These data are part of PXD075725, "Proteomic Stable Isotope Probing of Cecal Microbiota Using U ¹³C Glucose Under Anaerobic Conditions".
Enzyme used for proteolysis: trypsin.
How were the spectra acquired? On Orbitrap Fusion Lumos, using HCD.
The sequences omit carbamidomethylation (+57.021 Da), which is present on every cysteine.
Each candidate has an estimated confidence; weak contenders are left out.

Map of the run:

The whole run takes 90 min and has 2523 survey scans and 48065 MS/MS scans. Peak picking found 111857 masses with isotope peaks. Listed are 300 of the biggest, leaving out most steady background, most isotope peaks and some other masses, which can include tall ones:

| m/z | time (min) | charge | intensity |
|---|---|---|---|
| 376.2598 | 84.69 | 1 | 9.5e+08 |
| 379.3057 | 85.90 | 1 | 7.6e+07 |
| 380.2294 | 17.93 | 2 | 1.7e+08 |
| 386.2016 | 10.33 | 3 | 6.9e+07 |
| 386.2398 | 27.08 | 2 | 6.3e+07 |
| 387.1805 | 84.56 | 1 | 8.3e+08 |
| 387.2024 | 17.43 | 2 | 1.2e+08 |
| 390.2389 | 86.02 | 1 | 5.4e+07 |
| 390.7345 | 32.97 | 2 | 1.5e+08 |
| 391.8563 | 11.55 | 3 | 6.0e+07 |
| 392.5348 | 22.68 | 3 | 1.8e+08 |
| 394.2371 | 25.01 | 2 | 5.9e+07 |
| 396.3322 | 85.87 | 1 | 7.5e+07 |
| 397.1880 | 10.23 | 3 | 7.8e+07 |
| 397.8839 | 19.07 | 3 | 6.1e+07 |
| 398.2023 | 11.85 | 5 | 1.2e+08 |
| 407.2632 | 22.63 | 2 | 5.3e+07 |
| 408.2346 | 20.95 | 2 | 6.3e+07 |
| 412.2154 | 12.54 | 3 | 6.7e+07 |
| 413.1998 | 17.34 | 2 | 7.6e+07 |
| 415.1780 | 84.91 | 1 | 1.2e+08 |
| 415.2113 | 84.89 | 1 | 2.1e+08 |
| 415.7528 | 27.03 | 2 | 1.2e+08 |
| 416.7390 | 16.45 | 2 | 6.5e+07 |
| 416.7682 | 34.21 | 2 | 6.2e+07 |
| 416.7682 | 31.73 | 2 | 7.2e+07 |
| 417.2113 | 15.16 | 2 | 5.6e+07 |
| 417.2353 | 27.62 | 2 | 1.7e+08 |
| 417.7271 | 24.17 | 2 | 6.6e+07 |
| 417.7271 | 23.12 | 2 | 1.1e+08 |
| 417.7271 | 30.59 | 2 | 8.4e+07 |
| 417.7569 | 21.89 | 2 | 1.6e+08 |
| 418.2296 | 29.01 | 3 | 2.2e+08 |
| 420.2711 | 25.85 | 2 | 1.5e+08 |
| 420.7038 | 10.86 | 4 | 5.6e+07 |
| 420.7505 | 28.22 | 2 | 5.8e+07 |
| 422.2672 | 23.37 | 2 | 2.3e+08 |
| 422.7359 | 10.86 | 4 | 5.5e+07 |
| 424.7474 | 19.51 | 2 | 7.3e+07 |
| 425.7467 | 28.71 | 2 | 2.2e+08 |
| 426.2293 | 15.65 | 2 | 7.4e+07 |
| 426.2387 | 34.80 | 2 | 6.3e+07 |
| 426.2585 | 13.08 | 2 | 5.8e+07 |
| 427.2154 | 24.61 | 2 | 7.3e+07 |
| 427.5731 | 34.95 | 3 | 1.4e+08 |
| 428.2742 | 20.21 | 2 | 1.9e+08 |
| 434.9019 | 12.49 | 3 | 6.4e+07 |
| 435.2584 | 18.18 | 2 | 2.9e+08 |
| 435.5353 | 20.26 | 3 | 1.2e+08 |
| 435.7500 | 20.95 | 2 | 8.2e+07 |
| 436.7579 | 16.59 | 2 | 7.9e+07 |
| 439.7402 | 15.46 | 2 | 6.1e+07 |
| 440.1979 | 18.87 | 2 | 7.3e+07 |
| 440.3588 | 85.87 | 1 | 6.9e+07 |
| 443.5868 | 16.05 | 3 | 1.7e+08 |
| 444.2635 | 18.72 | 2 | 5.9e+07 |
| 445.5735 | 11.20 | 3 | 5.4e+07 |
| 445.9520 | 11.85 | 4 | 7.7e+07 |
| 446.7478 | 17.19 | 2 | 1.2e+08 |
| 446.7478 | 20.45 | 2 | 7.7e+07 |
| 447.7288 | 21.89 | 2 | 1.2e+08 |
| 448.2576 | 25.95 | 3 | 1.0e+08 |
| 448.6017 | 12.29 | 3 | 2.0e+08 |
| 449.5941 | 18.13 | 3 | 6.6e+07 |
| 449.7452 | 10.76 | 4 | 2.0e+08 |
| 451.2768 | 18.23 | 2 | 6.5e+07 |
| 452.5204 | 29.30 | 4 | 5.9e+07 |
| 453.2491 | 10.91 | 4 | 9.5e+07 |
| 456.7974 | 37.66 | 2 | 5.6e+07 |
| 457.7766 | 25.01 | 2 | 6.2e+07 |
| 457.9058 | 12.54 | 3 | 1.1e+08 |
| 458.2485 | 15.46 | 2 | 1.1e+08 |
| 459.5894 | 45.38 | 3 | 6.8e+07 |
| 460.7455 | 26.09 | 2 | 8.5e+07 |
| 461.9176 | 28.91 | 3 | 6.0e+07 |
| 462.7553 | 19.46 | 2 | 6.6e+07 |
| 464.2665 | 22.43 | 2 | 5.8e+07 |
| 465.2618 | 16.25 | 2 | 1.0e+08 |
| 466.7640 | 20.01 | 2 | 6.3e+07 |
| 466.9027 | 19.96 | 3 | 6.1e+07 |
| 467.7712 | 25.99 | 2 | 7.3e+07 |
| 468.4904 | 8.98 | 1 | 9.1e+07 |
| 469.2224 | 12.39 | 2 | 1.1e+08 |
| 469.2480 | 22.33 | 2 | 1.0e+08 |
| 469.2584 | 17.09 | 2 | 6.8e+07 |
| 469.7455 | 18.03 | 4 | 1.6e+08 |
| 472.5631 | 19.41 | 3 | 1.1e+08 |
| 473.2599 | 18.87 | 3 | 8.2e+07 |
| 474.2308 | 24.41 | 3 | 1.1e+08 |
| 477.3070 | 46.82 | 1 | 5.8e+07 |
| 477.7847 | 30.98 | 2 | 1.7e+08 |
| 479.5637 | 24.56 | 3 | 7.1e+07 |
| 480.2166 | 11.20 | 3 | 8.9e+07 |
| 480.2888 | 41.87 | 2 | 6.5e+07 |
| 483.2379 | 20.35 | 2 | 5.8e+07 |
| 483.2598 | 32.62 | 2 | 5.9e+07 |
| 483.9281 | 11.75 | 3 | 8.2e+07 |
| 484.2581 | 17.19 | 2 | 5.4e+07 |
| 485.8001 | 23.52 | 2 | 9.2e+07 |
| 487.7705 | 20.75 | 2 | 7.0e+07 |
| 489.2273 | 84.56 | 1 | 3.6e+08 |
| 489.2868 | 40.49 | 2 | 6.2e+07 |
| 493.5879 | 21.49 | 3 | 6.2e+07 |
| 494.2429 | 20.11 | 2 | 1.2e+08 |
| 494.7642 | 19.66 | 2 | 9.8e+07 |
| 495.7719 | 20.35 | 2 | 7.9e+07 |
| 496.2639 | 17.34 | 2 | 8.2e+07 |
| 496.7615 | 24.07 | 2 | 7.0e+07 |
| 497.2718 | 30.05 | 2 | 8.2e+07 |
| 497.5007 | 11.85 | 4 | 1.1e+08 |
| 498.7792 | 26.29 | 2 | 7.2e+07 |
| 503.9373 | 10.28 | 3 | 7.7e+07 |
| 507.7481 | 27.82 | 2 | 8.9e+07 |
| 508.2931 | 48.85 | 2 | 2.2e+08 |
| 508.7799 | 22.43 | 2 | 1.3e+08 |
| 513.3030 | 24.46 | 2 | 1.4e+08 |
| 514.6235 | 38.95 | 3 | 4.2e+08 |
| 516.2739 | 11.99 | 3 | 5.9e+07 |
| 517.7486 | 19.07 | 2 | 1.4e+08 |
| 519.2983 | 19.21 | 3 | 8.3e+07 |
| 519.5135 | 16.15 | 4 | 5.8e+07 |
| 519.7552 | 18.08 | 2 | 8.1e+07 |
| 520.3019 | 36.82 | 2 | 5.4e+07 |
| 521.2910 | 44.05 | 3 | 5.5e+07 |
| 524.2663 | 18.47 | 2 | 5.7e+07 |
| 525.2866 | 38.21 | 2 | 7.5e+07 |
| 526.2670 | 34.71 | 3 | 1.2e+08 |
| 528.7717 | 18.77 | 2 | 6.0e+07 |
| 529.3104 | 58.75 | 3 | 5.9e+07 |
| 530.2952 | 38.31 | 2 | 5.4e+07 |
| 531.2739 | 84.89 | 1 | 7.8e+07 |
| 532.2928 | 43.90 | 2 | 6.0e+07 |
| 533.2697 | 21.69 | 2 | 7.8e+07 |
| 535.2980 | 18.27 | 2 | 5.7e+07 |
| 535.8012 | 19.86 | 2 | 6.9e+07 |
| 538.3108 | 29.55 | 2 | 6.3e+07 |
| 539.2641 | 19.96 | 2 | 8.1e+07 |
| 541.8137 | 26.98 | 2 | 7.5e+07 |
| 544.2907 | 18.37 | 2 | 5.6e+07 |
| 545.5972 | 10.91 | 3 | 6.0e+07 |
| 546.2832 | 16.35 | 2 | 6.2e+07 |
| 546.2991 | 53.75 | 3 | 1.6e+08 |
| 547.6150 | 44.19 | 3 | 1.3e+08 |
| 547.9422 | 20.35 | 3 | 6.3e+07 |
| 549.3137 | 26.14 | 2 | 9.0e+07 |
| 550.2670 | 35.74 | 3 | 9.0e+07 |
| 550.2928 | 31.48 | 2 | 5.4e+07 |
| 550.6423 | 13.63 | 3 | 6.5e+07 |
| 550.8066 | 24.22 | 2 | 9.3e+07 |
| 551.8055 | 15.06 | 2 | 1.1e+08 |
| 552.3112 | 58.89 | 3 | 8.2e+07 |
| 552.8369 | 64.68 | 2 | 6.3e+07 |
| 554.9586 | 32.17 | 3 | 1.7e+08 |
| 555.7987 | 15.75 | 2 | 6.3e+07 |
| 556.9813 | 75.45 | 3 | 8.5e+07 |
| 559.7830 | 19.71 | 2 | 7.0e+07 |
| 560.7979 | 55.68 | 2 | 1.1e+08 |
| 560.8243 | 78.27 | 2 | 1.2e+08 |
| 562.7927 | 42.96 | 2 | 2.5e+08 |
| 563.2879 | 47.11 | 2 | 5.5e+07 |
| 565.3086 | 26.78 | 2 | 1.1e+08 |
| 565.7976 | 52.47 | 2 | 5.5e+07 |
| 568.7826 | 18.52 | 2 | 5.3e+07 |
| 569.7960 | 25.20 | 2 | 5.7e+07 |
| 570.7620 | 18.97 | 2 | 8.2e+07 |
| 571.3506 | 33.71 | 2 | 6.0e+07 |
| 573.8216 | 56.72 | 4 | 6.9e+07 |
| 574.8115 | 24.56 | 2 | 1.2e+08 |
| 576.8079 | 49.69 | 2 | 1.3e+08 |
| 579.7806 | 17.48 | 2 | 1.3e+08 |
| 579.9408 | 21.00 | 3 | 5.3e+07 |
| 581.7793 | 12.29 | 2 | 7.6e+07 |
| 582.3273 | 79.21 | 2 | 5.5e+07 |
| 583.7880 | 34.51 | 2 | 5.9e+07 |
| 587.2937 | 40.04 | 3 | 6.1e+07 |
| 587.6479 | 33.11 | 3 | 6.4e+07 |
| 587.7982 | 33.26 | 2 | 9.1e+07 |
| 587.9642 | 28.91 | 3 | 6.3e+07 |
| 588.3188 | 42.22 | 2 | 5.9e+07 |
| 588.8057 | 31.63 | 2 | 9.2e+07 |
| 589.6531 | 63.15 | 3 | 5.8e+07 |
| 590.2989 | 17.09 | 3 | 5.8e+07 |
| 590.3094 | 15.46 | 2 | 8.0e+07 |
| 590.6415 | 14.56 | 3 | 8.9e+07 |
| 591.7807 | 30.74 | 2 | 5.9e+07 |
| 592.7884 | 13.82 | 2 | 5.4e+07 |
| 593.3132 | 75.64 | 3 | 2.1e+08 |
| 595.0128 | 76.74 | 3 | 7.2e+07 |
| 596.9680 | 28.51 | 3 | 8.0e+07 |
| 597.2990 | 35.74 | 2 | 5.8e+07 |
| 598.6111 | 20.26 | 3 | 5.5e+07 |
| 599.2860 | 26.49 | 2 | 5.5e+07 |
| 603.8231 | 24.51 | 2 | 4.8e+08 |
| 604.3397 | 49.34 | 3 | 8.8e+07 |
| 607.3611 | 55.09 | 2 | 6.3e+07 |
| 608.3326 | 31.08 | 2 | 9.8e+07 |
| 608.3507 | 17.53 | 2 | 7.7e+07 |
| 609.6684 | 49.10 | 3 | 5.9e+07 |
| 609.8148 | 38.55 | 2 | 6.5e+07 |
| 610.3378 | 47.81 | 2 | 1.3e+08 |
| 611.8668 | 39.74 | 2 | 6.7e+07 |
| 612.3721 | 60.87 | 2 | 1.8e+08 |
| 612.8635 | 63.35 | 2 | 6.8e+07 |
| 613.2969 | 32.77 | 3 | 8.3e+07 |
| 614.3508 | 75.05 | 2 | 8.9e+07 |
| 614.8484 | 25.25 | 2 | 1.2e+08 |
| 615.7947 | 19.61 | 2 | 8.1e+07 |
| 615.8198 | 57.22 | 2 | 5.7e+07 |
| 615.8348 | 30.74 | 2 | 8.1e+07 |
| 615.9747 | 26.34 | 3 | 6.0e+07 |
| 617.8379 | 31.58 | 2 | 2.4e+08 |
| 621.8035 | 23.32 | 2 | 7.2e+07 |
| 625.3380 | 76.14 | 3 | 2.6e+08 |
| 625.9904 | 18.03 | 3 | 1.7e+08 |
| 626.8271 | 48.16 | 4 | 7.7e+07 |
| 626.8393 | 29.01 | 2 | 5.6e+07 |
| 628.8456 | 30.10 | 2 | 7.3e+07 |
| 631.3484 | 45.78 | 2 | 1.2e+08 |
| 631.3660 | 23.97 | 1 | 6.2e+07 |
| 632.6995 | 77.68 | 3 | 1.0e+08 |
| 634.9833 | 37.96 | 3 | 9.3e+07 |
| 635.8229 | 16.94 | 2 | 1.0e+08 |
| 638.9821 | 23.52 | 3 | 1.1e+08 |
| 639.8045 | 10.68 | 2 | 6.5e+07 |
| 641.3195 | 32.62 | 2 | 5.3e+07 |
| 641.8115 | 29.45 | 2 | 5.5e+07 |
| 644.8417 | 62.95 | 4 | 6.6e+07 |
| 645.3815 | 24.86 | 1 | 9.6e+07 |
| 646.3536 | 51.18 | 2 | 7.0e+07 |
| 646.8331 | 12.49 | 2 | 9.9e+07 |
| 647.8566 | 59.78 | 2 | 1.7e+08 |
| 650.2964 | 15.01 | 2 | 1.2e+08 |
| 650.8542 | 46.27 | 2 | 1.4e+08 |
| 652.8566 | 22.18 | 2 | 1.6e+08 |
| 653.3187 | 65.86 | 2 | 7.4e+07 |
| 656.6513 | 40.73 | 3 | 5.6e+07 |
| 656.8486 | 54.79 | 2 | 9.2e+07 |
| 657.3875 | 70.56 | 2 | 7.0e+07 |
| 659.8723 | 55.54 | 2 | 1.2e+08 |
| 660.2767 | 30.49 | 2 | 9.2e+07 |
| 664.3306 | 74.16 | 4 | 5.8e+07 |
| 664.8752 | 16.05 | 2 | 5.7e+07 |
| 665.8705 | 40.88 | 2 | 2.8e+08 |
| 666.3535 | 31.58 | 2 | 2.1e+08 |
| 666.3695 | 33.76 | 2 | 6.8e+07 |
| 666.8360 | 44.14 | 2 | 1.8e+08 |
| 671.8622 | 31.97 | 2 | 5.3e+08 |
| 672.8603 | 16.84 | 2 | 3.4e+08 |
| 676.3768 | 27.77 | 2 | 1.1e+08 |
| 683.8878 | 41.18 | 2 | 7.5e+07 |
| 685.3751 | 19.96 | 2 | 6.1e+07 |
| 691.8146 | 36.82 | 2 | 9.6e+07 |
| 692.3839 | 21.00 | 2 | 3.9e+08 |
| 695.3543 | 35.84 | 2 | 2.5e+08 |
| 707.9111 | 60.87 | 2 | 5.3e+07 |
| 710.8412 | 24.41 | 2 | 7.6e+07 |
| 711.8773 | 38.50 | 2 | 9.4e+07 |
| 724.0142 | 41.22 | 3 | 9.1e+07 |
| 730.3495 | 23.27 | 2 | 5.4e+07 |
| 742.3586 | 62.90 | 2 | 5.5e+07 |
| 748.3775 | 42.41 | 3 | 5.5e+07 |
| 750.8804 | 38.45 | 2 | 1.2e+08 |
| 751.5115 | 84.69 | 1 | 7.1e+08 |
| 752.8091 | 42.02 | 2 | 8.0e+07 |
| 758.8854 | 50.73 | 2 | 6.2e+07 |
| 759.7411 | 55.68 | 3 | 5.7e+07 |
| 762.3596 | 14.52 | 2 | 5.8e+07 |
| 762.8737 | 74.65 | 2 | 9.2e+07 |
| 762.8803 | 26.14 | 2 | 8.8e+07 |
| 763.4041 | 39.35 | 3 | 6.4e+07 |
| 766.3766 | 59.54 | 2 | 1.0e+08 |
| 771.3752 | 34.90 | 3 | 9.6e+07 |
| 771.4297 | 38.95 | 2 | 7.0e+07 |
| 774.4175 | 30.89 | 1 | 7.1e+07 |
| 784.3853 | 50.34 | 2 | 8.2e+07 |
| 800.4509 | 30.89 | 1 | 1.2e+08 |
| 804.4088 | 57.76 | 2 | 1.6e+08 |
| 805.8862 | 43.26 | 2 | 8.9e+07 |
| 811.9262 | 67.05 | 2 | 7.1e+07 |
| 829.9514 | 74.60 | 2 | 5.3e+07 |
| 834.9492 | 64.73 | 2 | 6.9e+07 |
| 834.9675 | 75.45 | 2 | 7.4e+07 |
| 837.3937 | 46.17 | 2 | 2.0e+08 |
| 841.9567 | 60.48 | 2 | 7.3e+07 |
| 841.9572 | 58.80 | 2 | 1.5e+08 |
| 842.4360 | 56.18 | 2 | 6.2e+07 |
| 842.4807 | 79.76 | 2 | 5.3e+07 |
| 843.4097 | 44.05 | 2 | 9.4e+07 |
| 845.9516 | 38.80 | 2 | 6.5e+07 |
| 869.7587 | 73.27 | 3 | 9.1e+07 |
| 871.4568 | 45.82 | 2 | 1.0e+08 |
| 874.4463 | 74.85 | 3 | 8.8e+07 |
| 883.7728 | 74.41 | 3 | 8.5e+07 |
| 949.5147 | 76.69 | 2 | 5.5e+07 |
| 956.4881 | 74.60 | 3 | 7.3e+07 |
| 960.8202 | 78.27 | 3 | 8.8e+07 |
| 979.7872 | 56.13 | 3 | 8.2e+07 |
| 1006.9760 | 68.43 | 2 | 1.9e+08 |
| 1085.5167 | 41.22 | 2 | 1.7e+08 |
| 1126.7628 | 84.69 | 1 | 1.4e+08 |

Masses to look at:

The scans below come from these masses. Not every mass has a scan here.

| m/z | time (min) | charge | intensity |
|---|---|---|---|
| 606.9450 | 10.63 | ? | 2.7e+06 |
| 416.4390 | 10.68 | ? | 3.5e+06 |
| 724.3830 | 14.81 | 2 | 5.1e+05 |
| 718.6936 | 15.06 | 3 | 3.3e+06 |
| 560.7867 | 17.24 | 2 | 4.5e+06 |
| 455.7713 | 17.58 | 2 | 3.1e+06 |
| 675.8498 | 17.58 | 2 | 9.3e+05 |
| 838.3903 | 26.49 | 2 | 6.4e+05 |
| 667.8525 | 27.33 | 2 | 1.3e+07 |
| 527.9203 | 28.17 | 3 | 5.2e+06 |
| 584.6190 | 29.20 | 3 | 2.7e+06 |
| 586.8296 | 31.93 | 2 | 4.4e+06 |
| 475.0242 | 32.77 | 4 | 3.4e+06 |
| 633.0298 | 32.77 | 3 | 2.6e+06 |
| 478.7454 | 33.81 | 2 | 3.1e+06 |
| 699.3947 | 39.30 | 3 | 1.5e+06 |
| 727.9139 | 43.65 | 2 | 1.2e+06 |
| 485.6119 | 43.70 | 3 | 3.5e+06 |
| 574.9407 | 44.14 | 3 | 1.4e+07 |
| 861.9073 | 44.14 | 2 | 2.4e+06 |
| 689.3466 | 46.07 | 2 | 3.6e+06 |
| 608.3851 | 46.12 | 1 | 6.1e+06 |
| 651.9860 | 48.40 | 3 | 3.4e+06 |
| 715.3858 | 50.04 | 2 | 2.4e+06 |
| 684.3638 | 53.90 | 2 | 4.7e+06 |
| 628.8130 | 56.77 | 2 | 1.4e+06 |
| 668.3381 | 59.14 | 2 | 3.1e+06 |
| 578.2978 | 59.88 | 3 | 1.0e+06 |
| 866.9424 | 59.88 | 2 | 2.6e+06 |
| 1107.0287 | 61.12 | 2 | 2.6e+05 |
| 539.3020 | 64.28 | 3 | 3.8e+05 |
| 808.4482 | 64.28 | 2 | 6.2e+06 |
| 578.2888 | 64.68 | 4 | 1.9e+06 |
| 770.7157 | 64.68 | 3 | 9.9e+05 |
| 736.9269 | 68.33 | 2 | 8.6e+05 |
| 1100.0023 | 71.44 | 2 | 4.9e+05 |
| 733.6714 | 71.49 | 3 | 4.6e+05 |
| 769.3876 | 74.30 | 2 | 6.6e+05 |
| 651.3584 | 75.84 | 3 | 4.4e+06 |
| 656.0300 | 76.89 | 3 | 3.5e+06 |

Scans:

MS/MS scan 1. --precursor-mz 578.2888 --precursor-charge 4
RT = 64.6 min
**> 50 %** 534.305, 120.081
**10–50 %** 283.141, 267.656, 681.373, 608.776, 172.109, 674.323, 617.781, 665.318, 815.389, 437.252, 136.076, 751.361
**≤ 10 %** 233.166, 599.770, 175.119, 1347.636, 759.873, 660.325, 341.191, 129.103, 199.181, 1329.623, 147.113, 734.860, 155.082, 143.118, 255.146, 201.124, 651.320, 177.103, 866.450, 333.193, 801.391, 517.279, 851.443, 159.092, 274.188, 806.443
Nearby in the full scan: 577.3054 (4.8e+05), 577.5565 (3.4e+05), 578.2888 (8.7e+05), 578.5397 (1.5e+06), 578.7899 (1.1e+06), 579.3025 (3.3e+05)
Annotated peaks: imm(F) 120.08, imm(Y) 136.08, internal-PG 155.08, y1 175.12, y4²⁺ 267.66, y2 274.19, internal-PGQ 283.14, y5²⁺ 341.19, y3 437.25, y4-NH3 517.28, y4 534.31, b11-H2O²⁺ 608.78, b11²⁺ 617.78, b12-H2O²⁺ 665.32, b12²⁺ 674.32, y5 681.37, b14²⁺ 751.36, b15²⁺ 815.39, y7 866.45, b12-H2O 1329.62, b12 1347.64
Proposed peptides:
* EDLEHLAHMGTLPGQFPYVR | highly likely

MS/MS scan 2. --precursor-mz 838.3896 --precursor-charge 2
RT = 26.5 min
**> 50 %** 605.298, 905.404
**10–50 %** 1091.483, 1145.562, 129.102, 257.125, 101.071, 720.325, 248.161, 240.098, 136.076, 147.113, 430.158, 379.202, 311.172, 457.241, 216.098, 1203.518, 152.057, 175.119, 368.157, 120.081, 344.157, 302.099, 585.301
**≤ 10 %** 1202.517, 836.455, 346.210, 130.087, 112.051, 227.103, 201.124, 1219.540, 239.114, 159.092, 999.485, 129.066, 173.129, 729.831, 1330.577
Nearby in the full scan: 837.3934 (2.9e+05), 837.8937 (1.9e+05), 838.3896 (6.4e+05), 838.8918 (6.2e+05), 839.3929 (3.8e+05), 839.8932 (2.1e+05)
Annotated peaks: imm(Q) 101.07, y1-H2O 129.10, y1-NH3 130.09, y1 147.11, imm(W) 159.09, a2 173.13, b2 201.12, internal-SQ 216.10, internal-PE 227.10, y2 248.16, internal-QQ 257.13, b3-H2O 311.17, internal-SQQ 344.16, y3 379.20, b4 457.24, b5 585.30, y5 605.30, y6 720.33, y8 905.40, y9 1091.48, y10-NH3 1202.52, y10-NH3 isotope 1203.52, y10 1219.54, y11-NH3 1330.58
Proposed peptides:
* LSQQQWGQDPEMTK | almost certain

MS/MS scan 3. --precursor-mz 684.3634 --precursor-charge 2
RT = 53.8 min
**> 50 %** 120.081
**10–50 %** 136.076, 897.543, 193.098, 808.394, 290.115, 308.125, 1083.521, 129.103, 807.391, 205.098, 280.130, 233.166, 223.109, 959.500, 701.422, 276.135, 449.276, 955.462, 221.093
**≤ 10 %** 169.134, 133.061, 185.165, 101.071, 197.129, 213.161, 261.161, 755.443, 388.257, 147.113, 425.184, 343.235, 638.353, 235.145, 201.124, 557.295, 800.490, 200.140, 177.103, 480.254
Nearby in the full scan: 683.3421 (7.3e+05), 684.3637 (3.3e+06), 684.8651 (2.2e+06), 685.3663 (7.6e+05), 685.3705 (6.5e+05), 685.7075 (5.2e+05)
Annotated peaks: y1-H2O 129.10, imm(Y) 136.08, y1 147.11, a2 193.10, b2 221.09, a3 280.13, b3-H2O 290.12, b3 308.13, y4 388.26, y9²⁺ 449.28, y7 701.42, y8 800.49, y9 897.54
Proposed peptides:
* GYSYPVALEGALK | almost certain

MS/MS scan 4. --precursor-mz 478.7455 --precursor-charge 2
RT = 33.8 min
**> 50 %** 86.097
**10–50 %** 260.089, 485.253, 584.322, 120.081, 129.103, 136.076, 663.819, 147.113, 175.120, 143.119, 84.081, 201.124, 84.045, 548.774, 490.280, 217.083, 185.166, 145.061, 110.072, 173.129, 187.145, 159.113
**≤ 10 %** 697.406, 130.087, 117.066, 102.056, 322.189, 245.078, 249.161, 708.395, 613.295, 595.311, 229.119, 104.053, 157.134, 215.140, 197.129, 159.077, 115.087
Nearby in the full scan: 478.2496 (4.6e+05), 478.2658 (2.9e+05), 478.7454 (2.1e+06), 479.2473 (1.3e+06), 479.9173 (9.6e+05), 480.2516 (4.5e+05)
Annotated peaks: imm(L/I) 86.10, a2 117.07, imm(F) 120.08, imm(Y) 136.08, b2 145.06, y1 175.12, internal-DL-CO 201.12, internal-DL 229.12, b3 260.09, y2 322.19, y3 485.25, y4 584.32, y5 697.41
Proposed peptides:
* SGDLVYFR | almost certain

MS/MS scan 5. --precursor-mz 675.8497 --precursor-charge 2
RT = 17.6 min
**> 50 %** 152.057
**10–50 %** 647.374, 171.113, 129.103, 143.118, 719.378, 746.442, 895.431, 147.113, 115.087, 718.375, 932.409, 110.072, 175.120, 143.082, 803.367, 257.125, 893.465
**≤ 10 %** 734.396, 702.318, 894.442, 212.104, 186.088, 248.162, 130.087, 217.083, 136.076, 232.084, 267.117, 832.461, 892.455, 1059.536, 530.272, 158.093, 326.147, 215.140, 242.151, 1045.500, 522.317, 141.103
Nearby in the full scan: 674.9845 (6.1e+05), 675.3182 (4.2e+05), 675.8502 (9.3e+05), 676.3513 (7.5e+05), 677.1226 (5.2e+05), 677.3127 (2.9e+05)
Annotated peaks: y1-H2O 129.10, y1-NH3 130.09, a2 143.12, y1 147.11, b2 171.11, internal-GGA 186.09, b3 242.15, y2 248.16, y7 647.37, y8 746.44
Proposed peptides:
* VAADTM(ox)VGGATLTK | almost certain

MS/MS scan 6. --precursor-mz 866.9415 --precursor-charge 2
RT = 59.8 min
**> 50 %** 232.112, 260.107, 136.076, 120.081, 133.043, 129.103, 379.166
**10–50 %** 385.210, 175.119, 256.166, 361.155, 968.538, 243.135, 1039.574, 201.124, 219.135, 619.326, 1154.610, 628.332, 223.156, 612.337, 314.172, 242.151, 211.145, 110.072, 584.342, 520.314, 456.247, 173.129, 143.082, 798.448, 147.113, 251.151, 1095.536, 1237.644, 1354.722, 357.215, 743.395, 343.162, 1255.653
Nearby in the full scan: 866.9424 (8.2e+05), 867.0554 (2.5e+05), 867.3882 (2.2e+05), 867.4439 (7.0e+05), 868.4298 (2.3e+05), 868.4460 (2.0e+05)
Annotated peaks: imm(C(cam)) 133.04, b2 143.08, y2-H2O 201.12, y2 219.14, b3 256.17, internal-ALE 314.17, internal-AGVD 343.16, a4 357.22, y3-H2O 361.16, y3 379.17, b4 385.21, b5 456.25, a7 584.34, b7 612.34, b13-H2O²⁺ 619.33, b13²⁺ 628.33, b10 968.54, b11 1039.57, b12 1154.61, b13-H2O 1237.64, b13 1255.65, b14 1354.72
Proposed peptides:
* AALEAGVDKLADTVCVT | almost certain

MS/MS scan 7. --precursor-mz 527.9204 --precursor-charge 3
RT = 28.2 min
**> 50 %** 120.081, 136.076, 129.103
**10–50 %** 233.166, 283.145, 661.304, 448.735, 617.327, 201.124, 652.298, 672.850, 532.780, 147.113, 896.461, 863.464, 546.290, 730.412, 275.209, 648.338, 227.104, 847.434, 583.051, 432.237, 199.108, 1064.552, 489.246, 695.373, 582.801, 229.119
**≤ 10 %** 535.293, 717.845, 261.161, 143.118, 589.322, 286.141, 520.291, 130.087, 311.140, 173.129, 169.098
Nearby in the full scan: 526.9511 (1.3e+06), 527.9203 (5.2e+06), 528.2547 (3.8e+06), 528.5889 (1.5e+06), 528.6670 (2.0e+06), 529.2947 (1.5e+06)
Annotated peaks: no assignments
Proposed peptides: unidentified

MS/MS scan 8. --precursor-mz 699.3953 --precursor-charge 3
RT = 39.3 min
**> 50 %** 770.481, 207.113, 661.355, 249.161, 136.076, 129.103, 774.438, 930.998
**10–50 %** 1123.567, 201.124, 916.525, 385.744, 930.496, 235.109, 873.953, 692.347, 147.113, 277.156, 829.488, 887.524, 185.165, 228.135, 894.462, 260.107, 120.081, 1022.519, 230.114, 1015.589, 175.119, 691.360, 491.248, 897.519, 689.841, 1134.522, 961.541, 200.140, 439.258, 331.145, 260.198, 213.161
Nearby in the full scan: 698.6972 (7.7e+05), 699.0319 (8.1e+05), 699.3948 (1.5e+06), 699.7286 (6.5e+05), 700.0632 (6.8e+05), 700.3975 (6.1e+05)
Annotated peaks: y1-H2O 129.10, y1 147.11, y4 491.25, y6 661.36, y7 774.44, y8 887.52, y9 1015.59
Proposed peptides:
* GGATIKPVAGQTQLLGIDQTK | highly likely

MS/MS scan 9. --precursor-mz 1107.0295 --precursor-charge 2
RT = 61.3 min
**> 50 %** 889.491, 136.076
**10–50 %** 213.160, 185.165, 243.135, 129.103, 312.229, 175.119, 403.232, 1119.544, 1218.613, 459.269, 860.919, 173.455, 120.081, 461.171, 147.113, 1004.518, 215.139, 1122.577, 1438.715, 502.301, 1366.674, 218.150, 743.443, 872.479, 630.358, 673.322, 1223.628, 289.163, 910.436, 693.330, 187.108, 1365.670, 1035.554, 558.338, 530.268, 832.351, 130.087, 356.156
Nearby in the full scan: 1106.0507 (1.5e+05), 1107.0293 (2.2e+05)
Annotated peaks: imm(F) 120.08, imm(Y) 136.08, y1 175.12, a2 215.14, b2 243.14, y2 289.16, internal-PSGN 356.16, y4 459.27, y5 558.34, y16²⁺ 860.92, y8 889.49, y9 1004.52, y10 1119.54, y11 1218.61, y12 1365.67, y12 isotope 1366.67
Proposed peptides:
* LEYSPSGNFVDDPSFVAVNR | almost certain

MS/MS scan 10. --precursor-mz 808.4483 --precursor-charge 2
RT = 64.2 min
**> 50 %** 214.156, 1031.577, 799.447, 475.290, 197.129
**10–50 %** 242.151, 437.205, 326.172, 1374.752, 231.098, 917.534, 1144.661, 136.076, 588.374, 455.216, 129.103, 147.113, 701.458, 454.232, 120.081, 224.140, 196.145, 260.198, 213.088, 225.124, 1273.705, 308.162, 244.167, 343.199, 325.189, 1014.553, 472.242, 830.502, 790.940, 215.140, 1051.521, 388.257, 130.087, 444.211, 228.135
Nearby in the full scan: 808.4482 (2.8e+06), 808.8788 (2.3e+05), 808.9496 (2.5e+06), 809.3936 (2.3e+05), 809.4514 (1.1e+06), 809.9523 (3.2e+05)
Annotated peaks: y1-H2O 129.10, y1-NH3 130.09, y1 147.11, internal-LT-H2O 197.13, internal-TE-H2O 213.09, a2 214.16, internal-LT 215.14, b2-H2O 224.14, b2-NH3 225.12, internal-IN 228.14, internal-TE 231.10, b2 242.15, y2 260.20, b3-H2O 325.19, b3-NH3 326.17, b3 343.20, y3 388.26, internal-EINS 444.21, b4-H2O 454.23, b4-NH3 455.22, b4 472.24, y4 475.29, y5 588.37, y6 701.46, prec-H2O²⁺ 799.45, y7 830.50, y8 917.53, y9-NH3 1014.55, y9 1031.58, y10 1144.66, y11 1273.71, y12 1374.75
Proposed peptides:
* QLTEINSELLSQLK | almost certain

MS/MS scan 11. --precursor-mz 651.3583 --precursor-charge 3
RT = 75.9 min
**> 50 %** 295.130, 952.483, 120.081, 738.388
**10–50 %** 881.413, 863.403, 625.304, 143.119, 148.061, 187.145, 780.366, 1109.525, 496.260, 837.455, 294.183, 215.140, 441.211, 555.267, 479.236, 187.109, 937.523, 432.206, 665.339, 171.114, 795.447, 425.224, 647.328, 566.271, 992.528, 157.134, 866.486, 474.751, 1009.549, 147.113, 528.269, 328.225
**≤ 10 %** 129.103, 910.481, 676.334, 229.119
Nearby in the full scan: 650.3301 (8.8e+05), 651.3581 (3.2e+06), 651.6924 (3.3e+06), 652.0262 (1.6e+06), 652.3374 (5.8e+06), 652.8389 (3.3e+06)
Annotated peaks: imm(F) 120.08, y1-H2O 129.10, y1 147.11, a2 157.13, y2-NH3 187.11, y8 795.45, y9 866.49, y10 937.52
Proposed peptides:
* AIADLGVDFLAAGIGNIHGK | about even

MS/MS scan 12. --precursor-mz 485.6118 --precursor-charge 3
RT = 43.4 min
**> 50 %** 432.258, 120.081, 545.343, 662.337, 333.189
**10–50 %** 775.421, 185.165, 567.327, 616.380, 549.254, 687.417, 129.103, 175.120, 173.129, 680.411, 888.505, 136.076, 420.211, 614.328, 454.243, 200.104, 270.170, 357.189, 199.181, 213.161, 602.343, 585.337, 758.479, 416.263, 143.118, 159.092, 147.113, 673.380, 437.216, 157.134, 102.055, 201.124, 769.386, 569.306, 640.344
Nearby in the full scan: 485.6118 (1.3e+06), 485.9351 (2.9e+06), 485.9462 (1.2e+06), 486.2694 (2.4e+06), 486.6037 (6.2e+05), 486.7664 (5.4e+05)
Annotated peaks: imm(E) 102.06, y1-H2O 129.10, y1 147.11, b3 357.19, y4 420.21, b4-NH3 437.22, b4 454.24, y5 549.25, b5 567.33, y6 662.34, b6 680.41, y7 775.42, y8 888.51
Proposed peptides:
* NKNPLIILESADK | almost certain
Likely interfering peptide: AQLQQAEAALVSAR [z=3] - y1 175.12, b2 200.10, y3 333.19, y4 432.26, y5 545.34, b5 569.31, y6 616.38, b6 640.34, y7 687.42, b7 769.39

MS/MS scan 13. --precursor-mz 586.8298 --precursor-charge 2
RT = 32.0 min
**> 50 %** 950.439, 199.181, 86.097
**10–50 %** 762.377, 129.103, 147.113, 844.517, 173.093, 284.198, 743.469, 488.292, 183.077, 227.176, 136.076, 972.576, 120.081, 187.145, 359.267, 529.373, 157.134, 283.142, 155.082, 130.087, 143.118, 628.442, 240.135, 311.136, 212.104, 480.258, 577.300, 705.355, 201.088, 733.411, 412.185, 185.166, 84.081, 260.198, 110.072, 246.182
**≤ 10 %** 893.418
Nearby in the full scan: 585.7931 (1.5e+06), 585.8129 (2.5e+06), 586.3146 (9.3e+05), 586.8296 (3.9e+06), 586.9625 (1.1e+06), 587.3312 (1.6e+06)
Annotated peaks: imm(K-NH3) 84.08, imm(L/I) 86.10, y1-H2O 129.10, y1-NH3 130.09, y1 147.11, a2 173.09, b2-H2O 183.08, b2 201.09, y2 246.18, internal-AVL 284.20, b4-H2O 311.14, y3 359.27, b5-H2O 412.19, y5 529.37, y6 628.44, y7 743.47, y8 844.52, y10 972.58
Proposed peptides:
* EAGATDVAVLVK | almost certain

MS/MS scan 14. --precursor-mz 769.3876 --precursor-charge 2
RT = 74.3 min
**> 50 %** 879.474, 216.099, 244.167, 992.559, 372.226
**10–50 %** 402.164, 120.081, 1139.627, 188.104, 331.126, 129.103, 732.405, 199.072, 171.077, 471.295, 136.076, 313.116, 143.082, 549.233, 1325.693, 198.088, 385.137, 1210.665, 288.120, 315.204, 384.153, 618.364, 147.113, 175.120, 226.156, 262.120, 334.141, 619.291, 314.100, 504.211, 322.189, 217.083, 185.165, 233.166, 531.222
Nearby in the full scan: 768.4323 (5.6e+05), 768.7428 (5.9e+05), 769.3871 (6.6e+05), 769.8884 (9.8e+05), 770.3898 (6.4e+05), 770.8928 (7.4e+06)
Annotated peaks: no assignments
Proposed peptides: unknown

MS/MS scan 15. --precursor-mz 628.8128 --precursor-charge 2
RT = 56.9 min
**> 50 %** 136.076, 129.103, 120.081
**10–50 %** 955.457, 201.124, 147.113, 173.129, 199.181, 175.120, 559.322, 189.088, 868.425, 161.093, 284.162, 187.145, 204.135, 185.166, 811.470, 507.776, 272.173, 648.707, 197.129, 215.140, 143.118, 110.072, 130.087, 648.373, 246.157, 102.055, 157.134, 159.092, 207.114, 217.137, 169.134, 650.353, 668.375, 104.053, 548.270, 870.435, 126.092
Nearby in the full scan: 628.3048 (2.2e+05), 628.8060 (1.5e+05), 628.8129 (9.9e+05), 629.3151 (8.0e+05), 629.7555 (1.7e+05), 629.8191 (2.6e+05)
Annotated peaks: imm(E) 102.06, imm(M) 104.05, imm(F) 120.08, y1-H2O 129.10, y1-NH3 130.09, y1 147.11, a2 161.09, b2 189.09, y2 204.14, b3-H2O 284.16, y6 650.35, y8 868.43, y9 955.46
Proposed peptides:
* TSLSSMFEAVGK | almost certain

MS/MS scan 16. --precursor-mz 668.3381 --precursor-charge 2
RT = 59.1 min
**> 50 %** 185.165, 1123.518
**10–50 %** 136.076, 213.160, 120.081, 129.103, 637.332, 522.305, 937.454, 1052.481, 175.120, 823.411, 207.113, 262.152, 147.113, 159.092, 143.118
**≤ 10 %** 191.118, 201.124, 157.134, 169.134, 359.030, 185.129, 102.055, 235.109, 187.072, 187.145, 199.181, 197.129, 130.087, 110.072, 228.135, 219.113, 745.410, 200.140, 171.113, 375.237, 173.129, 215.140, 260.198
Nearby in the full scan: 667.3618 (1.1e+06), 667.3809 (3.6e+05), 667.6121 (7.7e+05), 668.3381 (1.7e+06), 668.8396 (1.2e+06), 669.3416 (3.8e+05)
Annotated peaks: imm(F) 120.08, internal-VA-CO 143.12, imm(W) 159.09, internal-VA 171.11, internal-IS-CO 173.13, y1 175.12, a2 185.17, internal-AD 187.07, internal-IS 201.12, b2 213.16, y2 262.15, y3 375.24, y4 522.31, y5 637.33, y6 823.41, y7 937.45, y8 1052.48, y9 1123.52
Proposed peptides:
* LVADNWDFISR | almost certain

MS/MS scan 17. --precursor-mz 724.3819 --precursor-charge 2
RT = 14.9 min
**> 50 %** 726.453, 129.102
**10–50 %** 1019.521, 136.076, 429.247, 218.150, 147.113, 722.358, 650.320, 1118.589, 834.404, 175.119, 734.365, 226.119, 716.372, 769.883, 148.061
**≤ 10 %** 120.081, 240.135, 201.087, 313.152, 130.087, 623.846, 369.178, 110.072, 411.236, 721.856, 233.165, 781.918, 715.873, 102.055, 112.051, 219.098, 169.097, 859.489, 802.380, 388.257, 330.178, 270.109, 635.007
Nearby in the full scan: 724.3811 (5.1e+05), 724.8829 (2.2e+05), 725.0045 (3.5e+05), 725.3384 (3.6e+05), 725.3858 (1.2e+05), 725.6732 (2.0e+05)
Annotated peaks: imm(E) 102.06, y1-H2O 129.10, y1-NH3 130.09, y1 147.11, y2 218.15, b3-NH3 313.15, b3 330.18, y4 388.26, b4-H2O 411.24, b4 429.25, y11²⁺ 623.85, prec-NH3²⁺ 715.87, prec-NH3²⁺ isotope 716.37, y8 859.49, y9 1019.52, y10 1118.59
Proposed peptides:
* SNKVCTLQEAVAK | almost certain

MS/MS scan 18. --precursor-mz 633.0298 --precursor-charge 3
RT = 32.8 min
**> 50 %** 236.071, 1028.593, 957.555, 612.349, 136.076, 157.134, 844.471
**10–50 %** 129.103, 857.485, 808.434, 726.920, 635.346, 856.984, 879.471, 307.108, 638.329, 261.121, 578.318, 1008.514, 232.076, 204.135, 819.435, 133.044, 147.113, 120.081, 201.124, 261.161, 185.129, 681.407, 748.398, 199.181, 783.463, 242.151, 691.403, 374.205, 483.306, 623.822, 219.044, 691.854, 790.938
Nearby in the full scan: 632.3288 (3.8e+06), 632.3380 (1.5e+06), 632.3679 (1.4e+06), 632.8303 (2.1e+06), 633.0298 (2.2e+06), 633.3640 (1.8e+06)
Annotated peaks: y1-H2O 129.10, y1 147.11, a2 157.13, b2 185.13, y2 204.14, b15²⁺ 790.94, y16²⁺ 856.98, y16²⁺ isotope 857.49
Proposed peptides:
* ALDAAKAETERPTLIIGK | about even

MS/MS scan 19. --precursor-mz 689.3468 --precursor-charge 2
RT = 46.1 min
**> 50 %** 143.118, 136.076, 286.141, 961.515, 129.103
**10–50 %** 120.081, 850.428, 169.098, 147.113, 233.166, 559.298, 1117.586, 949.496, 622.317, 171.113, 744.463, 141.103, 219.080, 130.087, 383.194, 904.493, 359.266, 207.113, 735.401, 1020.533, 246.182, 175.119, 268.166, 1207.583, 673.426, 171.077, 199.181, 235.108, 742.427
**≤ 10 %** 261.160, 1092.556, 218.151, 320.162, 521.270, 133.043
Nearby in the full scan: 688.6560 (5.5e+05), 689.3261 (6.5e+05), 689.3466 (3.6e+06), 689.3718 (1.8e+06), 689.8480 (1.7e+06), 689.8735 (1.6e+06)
Annotated peaks: y1-H2O 129.10, y1-NH3 130.09, imm(C(cam)) 133.04, a2 143.12, y1 147.11, b2 171.11, y2 246.18, b3 286.14, y3 359.27, y6 673.43, y7 744.46, y8 904.49, y9 961.52, y10 1092.56, y11 1207.58
Proposed peptides:
* GIDMGCANSILVK | almost certain
Likely interfering peptide: IFPAVDITASSTR [z=2] - y1 175.12, b2 261.16, y5 521.27, y6 622.32, y7 735.40, y8 850.43, y9 949.50, y10 1020.53, y11 1117.59

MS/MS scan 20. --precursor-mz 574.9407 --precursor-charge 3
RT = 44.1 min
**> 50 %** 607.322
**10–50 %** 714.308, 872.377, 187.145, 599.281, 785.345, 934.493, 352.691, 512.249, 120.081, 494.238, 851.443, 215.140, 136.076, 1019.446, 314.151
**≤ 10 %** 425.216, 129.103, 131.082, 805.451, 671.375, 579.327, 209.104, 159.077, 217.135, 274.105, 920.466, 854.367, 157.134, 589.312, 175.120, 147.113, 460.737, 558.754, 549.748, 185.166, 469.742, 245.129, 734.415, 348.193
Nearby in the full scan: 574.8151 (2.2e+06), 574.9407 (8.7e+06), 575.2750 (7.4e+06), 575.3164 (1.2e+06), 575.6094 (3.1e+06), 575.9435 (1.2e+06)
Annotated peaks: imm(F) 120.08, internal-GT-CO 131.08, imm(Y) 136.08, internal-GT 159.08, y1 175.12, b2 209.10, internal-PF-CO 217.14, internal-PF 245.13, internal-GTD 274.11, b7²⁺ 352.69, y3 425.22, b5 494.24, y4 512.25, y10-H2O²⁺ 549.75, y10²⁺ 558.75, a6 579.33, b6-H2O 589.31, y5 599.28, b6 607.32, y6 714.31, b8 851.44, y8-H2O 854.37, y8 872.38, y9 1019.45
Proposed peptides:
* AHGIDLPFGTDSSYSR | almost certain

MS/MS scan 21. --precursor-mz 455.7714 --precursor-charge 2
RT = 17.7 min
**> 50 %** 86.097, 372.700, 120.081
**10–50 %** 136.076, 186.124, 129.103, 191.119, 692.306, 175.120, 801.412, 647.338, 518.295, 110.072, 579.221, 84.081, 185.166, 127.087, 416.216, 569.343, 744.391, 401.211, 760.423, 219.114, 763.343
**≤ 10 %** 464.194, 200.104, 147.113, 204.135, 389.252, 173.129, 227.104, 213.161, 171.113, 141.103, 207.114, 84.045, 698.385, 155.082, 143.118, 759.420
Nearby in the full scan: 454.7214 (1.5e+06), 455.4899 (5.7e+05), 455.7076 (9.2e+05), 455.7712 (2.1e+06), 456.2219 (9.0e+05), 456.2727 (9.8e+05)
Annotated peaks: imm(E-H2O) 84.05, imm(L/I) 86.10, y1 175.12, a2 185.17, b2 213.16, y5 569.34, y6 698.39
Proposed peptides:
* IVEPSPIR | about even

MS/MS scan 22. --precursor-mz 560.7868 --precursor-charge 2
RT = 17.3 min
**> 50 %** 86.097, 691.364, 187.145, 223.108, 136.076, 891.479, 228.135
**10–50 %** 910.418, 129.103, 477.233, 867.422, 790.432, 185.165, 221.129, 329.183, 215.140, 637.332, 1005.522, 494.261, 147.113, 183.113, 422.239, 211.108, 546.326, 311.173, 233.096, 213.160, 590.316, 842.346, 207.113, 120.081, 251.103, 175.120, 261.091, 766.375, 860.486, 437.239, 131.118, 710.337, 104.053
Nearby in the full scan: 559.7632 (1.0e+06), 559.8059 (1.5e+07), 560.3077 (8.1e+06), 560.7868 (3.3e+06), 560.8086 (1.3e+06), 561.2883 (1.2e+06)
Annotated peaks: imm(M) 104.05, y1-H2O 129.10, y1 147.11, a2 233.10, b2 261.09, y9-NH3²⁺ 422.24, y6 546.33, y9 860.49
Proposed peptides:
* MENTVAAVTGK | highly likely

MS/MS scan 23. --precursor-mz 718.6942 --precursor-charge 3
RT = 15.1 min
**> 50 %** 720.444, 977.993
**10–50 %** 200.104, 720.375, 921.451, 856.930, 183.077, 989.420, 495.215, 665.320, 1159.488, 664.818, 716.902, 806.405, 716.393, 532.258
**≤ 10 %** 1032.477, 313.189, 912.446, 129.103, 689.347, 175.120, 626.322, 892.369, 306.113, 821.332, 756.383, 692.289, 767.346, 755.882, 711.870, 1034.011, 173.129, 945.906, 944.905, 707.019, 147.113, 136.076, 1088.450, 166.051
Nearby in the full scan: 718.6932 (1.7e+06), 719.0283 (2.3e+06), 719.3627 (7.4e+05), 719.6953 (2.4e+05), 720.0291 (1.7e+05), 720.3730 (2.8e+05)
Annotated peaks: imm(Y) 136.08, y1 175.12, b2-NH3 183.08, b2 200.10, b3 313.19, b6-H2O 626.32, y12²⁺ 755.88, y12²⁺ isotope 756.38, y13²⁺ 806.41, y14²⁺ 856.93, y15-H2O²⁺ 912.45, y15²⁺ 921.45, y16²⁺ 977.99
Proposed peptides:
* AQIETTTSNYDKEKLQER | highly likely

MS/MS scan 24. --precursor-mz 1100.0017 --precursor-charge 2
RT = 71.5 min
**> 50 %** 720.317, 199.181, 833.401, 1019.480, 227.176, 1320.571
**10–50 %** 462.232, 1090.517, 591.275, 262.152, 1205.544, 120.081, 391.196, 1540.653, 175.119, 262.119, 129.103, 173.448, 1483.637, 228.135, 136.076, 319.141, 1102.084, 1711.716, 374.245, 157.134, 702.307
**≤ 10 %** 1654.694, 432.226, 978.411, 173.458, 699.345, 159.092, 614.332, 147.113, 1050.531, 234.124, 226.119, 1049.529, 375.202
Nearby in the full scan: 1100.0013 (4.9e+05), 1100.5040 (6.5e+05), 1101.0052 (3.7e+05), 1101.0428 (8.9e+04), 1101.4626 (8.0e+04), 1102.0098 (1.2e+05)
Annotated peaks: imm(F) 120.08, imm(Y) 136.08, imm(W) 159.09, y1 175.12, a2 199.18, b2 227.18, internal-FN-CO 234.12, internal-FN 262.12, y2 262.15, internal-FNG 319.14, b3 374.25, internal-IFN 375.20, y3 391.20, internal-IFNG 432.23, y4 462.23, y5 591.28, b7-NH3 699.35, y6-H2O 702.31, y6 720.32, y7 833.40, y17-NH3²⁺ 978.41, y8 1019.48, y9 1090.52, y10 1205.54, y11 1320.57, y12 1483.64, y13 1540.65, y14 1654.69, y15 1711.72
Proposed peptides:
* IIFNGNGYDDAWIEEAESR | almost certain

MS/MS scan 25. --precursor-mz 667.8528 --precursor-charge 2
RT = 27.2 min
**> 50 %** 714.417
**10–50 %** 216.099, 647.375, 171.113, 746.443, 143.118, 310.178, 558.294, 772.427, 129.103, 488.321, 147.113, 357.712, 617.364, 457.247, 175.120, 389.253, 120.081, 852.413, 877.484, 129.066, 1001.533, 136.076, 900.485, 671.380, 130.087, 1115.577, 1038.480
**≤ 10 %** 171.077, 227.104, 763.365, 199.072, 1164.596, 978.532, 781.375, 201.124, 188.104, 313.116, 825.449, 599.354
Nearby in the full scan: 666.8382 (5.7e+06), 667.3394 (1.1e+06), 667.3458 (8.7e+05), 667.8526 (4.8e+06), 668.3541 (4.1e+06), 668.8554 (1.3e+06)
Against scan 5, this peptide measures about 15.99 Da lighter. Recurring here: scan 5's b2, y1, y7 and y8.
Annotated peaks: y1-H2O 129.10, y1-NH3 130.09, a2 143.12, y1 147.11, b2 171.11, y7 647.38, y8 746.44, y9 877.48, y10 978.53, y12 1164.60
Proposed peptides:
* VAADTMVGGATLTK | highly likely

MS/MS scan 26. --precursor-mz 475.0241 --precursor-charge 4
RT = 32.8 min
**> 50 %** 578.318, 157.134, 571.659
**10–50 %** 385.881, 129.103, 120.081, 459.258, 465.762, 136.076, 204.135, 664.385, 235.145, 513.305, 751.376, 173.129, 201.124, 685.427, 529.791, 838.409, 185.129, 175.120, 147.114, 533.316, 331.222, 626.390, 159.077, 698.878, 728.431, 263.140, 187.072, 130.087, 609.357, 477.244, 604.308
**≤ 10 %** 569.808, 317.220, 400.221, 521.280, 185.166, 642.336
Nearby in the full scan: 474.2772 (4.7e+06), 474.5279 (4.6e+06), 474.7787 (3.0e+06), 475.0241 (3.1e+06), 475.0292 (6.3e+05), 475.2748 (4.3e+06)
Annotated peaks: y1-H2O 129.10, y1-NH3 130.09, y1 147.11, a2 157.13, b2 185.13, y2 204.14, y3 317.22, internal-AKAE 400.22, y15³⁺ 533.32, y16³⁺ 571.66, y17³⁺ 609.36, y12²⁺ 664.39, y13²⁺ 728.43
Proposed peptides:
* ALDAAKAETERPTLIIGK | highly likely

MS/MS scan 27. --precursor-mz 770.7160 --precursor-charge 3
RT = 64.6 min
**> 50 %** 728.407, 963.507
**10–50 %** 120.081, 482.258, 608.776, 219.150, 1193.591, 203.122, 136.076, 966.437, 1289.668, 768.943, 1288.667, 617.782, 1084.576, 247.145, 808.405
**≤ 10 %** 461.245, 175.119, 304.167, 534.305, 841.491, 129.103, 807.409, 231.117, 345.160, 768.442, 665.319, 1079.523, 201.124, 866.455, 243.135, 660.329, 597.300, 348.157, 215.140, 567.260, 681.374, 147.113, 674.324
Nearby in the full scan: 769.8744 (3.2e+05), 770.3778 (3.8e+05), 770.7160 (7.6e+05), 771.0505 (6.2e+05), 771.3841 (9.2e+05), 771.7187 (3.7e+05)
Same neutral mass as scan 1, at another charge and at about the same time. Shared peaks include scan 1's b11²⁺, b12²⁺, y1, y4, y5 and y7.
Annotated peaks: imm(F) 120.08, imm(Y) 136.08, y1 175.12, y8²⁺ 482.26, y4 534.31, b10²⁺ 567.26, b11-H2O²⁺ 608.78, b11²⁺ 617.78, b12-H2O²⁺ 665.32, b12²⁺ 674.32, y5 681.37, y7 866.46, y8 963.51
Proposed peptides:
* EDLEHLAHMGTLPGQFPYVR | highly likely

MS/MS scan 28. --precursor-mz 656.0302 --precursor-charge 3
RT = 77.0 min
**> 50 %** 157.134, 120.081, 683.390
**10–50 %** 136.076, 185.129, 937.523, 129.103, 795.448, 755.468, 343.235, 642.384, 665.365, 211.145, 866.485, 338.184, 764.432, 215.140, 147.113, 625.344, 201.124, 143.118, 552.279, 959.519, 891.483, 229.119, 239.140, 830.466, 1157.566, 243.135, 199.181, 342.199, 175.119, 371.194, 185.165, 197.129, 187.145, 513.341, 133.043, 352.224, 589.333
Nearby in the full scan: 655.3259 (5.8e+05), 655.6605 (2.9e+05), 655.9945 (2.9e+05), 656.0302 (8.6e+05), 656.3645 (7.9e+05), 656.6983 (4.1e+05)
Annotated peaks: no assignments
Proposed peptides: none found

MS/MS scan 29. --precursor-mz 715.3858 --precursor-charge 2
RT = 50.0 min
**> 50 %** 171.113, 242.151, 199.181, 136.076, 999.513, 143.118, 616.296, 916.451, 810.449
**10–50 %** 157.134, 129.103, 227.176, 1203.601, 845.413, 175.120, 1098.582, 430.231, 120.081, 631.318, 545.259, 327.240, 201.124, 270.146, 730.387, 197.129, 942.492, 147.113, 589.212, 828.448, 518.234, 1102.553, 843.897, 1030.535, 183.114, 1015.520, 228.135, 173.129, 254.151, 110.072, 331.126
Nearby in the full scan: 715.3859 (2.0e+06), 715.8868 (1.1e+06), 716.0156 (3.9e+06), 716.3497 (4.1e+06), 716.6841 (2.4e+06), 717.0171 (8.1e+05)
Annotated peaks: y1 175.12, a2 199.18, b2 227.18, y4 518.23, y5 631.32, y6 730.39, y7 845.41, y8 916.45, y9 1015.52, y10 1102.55, y11 1203.60
Proposed peptides:
* LITSVADVINNDR | almost certain

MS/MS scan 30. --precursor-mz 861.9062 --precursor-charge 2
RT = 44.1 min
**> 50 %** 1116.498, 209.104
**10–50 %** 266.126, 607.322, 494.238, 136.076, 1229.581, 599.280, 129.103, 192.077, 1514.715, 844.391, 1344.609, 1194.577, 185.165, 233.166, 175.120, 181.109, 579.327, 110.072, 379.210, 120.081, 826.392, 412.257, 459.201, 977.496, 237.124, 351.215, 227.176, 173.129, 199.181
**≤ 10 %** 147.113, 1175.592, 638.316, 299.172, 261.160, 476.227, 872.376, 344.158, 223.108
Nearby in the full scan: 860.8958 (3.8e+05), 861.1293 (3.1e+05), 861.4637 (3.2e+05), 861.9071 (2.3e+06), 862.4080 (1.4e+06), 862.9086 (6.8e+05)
The same neutral mass as scan 20, at another charge and at about the same time. Shared peaks include that scan's b2, b5, b6, y1, y5 and y8.
Annotated peaks: imm(H) 110.07, imm(F) 120.08, imm(Y) 136.08, y1 175.12, a2 181.11, b2 209.10, b3 266.13, a4 351.22, b4 379.21, b5-H2O 476.23, b5 494.24, a6 579.33, y5 599.28, b6 607.32, y15²⁺ 826.39, y8 872.38, y10 1116.50, y11 1229.58, y12 1344.61, y14 1514.72
Proposed peptides:
* AHGIDLPFGTDSSYSR | almost certain

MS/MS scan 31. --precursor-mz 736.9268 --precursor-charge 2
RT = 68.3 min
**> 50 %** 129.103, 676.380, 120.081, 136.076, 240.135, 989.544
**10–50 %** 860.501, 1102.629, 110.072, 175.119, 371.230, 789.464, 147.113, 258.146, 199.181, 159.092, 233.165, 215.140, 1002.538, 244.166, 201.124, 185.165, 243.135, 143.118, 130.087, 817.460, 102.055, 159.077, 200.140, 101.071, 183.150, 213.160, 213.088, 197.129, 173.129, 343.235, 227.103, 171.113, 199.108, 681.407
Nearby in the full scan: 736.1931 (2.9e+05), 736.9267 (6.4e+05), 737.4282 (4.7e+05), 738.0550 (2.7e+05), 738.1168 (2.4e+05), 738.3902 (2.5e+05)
Annotated peaks: imm(Q) 101.07, imm(E) 102.06, imm(Y) 136.08, b2 159.08, y1 175.12, internal-VL-CO 185.17, internal-VL 213.16, internal-IE-CO 215.14, b3-H2O 240.14, internal-IE 243.14, b3 258.15, a4 343.24, b4 371.23, y5 676.38, y6 789.46, y7 860.50, y8 989.54, y9 1102.63
Proposed peptides:
* ASVLIEALPYIQR | almost certain

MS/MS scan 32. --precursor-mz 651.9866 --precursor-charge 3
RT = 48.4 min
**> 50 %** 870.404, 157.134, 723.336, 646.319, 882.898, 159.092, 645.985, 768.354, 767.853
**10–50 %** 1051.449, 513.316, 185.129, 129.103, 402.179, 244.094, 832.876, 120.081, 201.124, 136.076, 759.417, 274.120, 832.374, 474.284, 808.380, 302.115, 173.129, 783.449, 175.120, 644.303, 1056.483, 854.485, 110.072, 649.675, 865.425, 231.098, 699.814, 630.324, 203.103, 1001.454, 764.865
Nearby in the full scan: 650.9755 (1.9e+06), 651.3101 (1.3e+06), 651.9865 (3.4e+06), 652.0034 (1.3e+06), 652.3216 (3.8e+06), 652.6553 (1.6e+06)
Annotated peaks: imm(H) 110.07, imm(Y) 136.08, imm(W) 159.09, y1 175.12, prec-H2O³⁺ 645.99, prec-NH3³⁺ 646.32, y11-NH3²⁺ 699.81, y12²⁺ 764.87, y13²⁺ 808.38, y8 1051.45
Proposed peptides:
* QPLSIQVHPDDEYAWR | highly likely

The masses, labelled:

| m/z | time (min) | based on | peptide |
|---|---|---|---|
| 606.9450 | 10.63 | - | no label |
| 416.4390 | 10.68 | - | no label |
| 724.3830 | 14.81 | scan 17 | SNKVCTLQEAVAK |
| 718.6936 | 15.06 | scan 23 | AQIETTTSNYDKEKLQER |
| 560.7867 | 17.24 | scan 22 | MENTVAAVTGK |
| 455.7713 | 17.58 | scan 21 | IVEPSPIR (only a guess) |
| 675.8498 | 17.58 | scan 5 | VAADTM(ox)VGGATLTK |
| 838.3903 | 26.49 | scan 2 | LSQQQWGQDPEMTK |
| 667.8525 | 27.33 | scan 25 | VAADTMVGGATLTK |
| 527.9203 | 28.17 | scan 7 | no label |
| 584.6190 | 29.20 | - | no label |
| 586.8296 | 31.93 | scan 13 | EAGATDVAVLVK |
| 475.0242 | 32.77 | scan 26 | ALDAAKAETERPTLIIGK |
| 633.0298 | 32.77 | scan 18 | ALDAAKAETERPTLIIGK (uncertain) |
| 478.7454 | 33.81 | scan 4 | SGDLVYFR |
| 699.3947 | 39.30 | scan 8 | GGATIKPVAGQTQLLGIDQTK |
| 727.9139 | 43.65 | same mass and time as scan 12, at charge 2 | NKNPLIILESADK |
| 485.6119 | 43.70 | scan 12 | NKNPLIILESADK |
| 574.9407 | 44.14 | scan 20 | AHGIDLPFGTDSSYSR |
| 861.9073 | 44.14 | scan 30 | AHGIDLPFGTDSSYSR |
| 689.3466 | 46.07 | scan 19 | GIDMGCANSILVK |
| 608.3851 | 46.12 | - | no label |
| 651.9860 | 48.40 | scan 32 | QPLSIQVHPDDEYAWR |
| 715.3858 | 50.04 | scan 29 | LITSVADVINNDR |
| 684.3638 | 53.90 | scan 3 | GYSYPVALEGALK |
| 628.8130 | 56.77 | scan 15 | TSLSSMFEAVGK |
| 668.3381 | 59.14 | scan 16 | LVADNWDFISR |
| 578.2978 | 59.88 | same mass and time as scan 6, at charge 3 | AALEAGVDKLADTVCVT |
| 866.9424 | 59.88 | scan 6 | AALEAGVDKLADTVCVT |
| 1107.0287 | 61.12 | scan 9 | LEYSPSGNFVDDPSFVAVNR |
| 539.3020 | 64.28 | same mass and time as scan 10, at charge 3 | QLTEINSELLSQLK |
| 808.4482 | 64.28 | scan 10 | QLTEINSELLSQLK |
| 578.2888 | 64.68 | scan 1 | EDLEHLAHMGTLPGQFPYVR |
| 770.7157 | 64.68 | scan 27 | EDLEHLAHMGTLPGQFPYVR |
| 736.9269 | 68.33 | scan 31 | ASVLIEALPYIQR |
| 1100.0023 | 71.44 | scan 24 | IIFNGNGYDDAWIEEAESR |
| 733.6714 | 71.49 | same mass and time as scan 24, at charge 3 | IIFNGNGYDDAWIEEAESR |
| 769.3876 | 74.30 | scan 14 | no label |
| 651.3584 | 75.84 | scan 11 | AIADLGVDFLAAGIGNIHGK (uncertain) |
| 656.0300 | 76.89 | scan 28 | no label |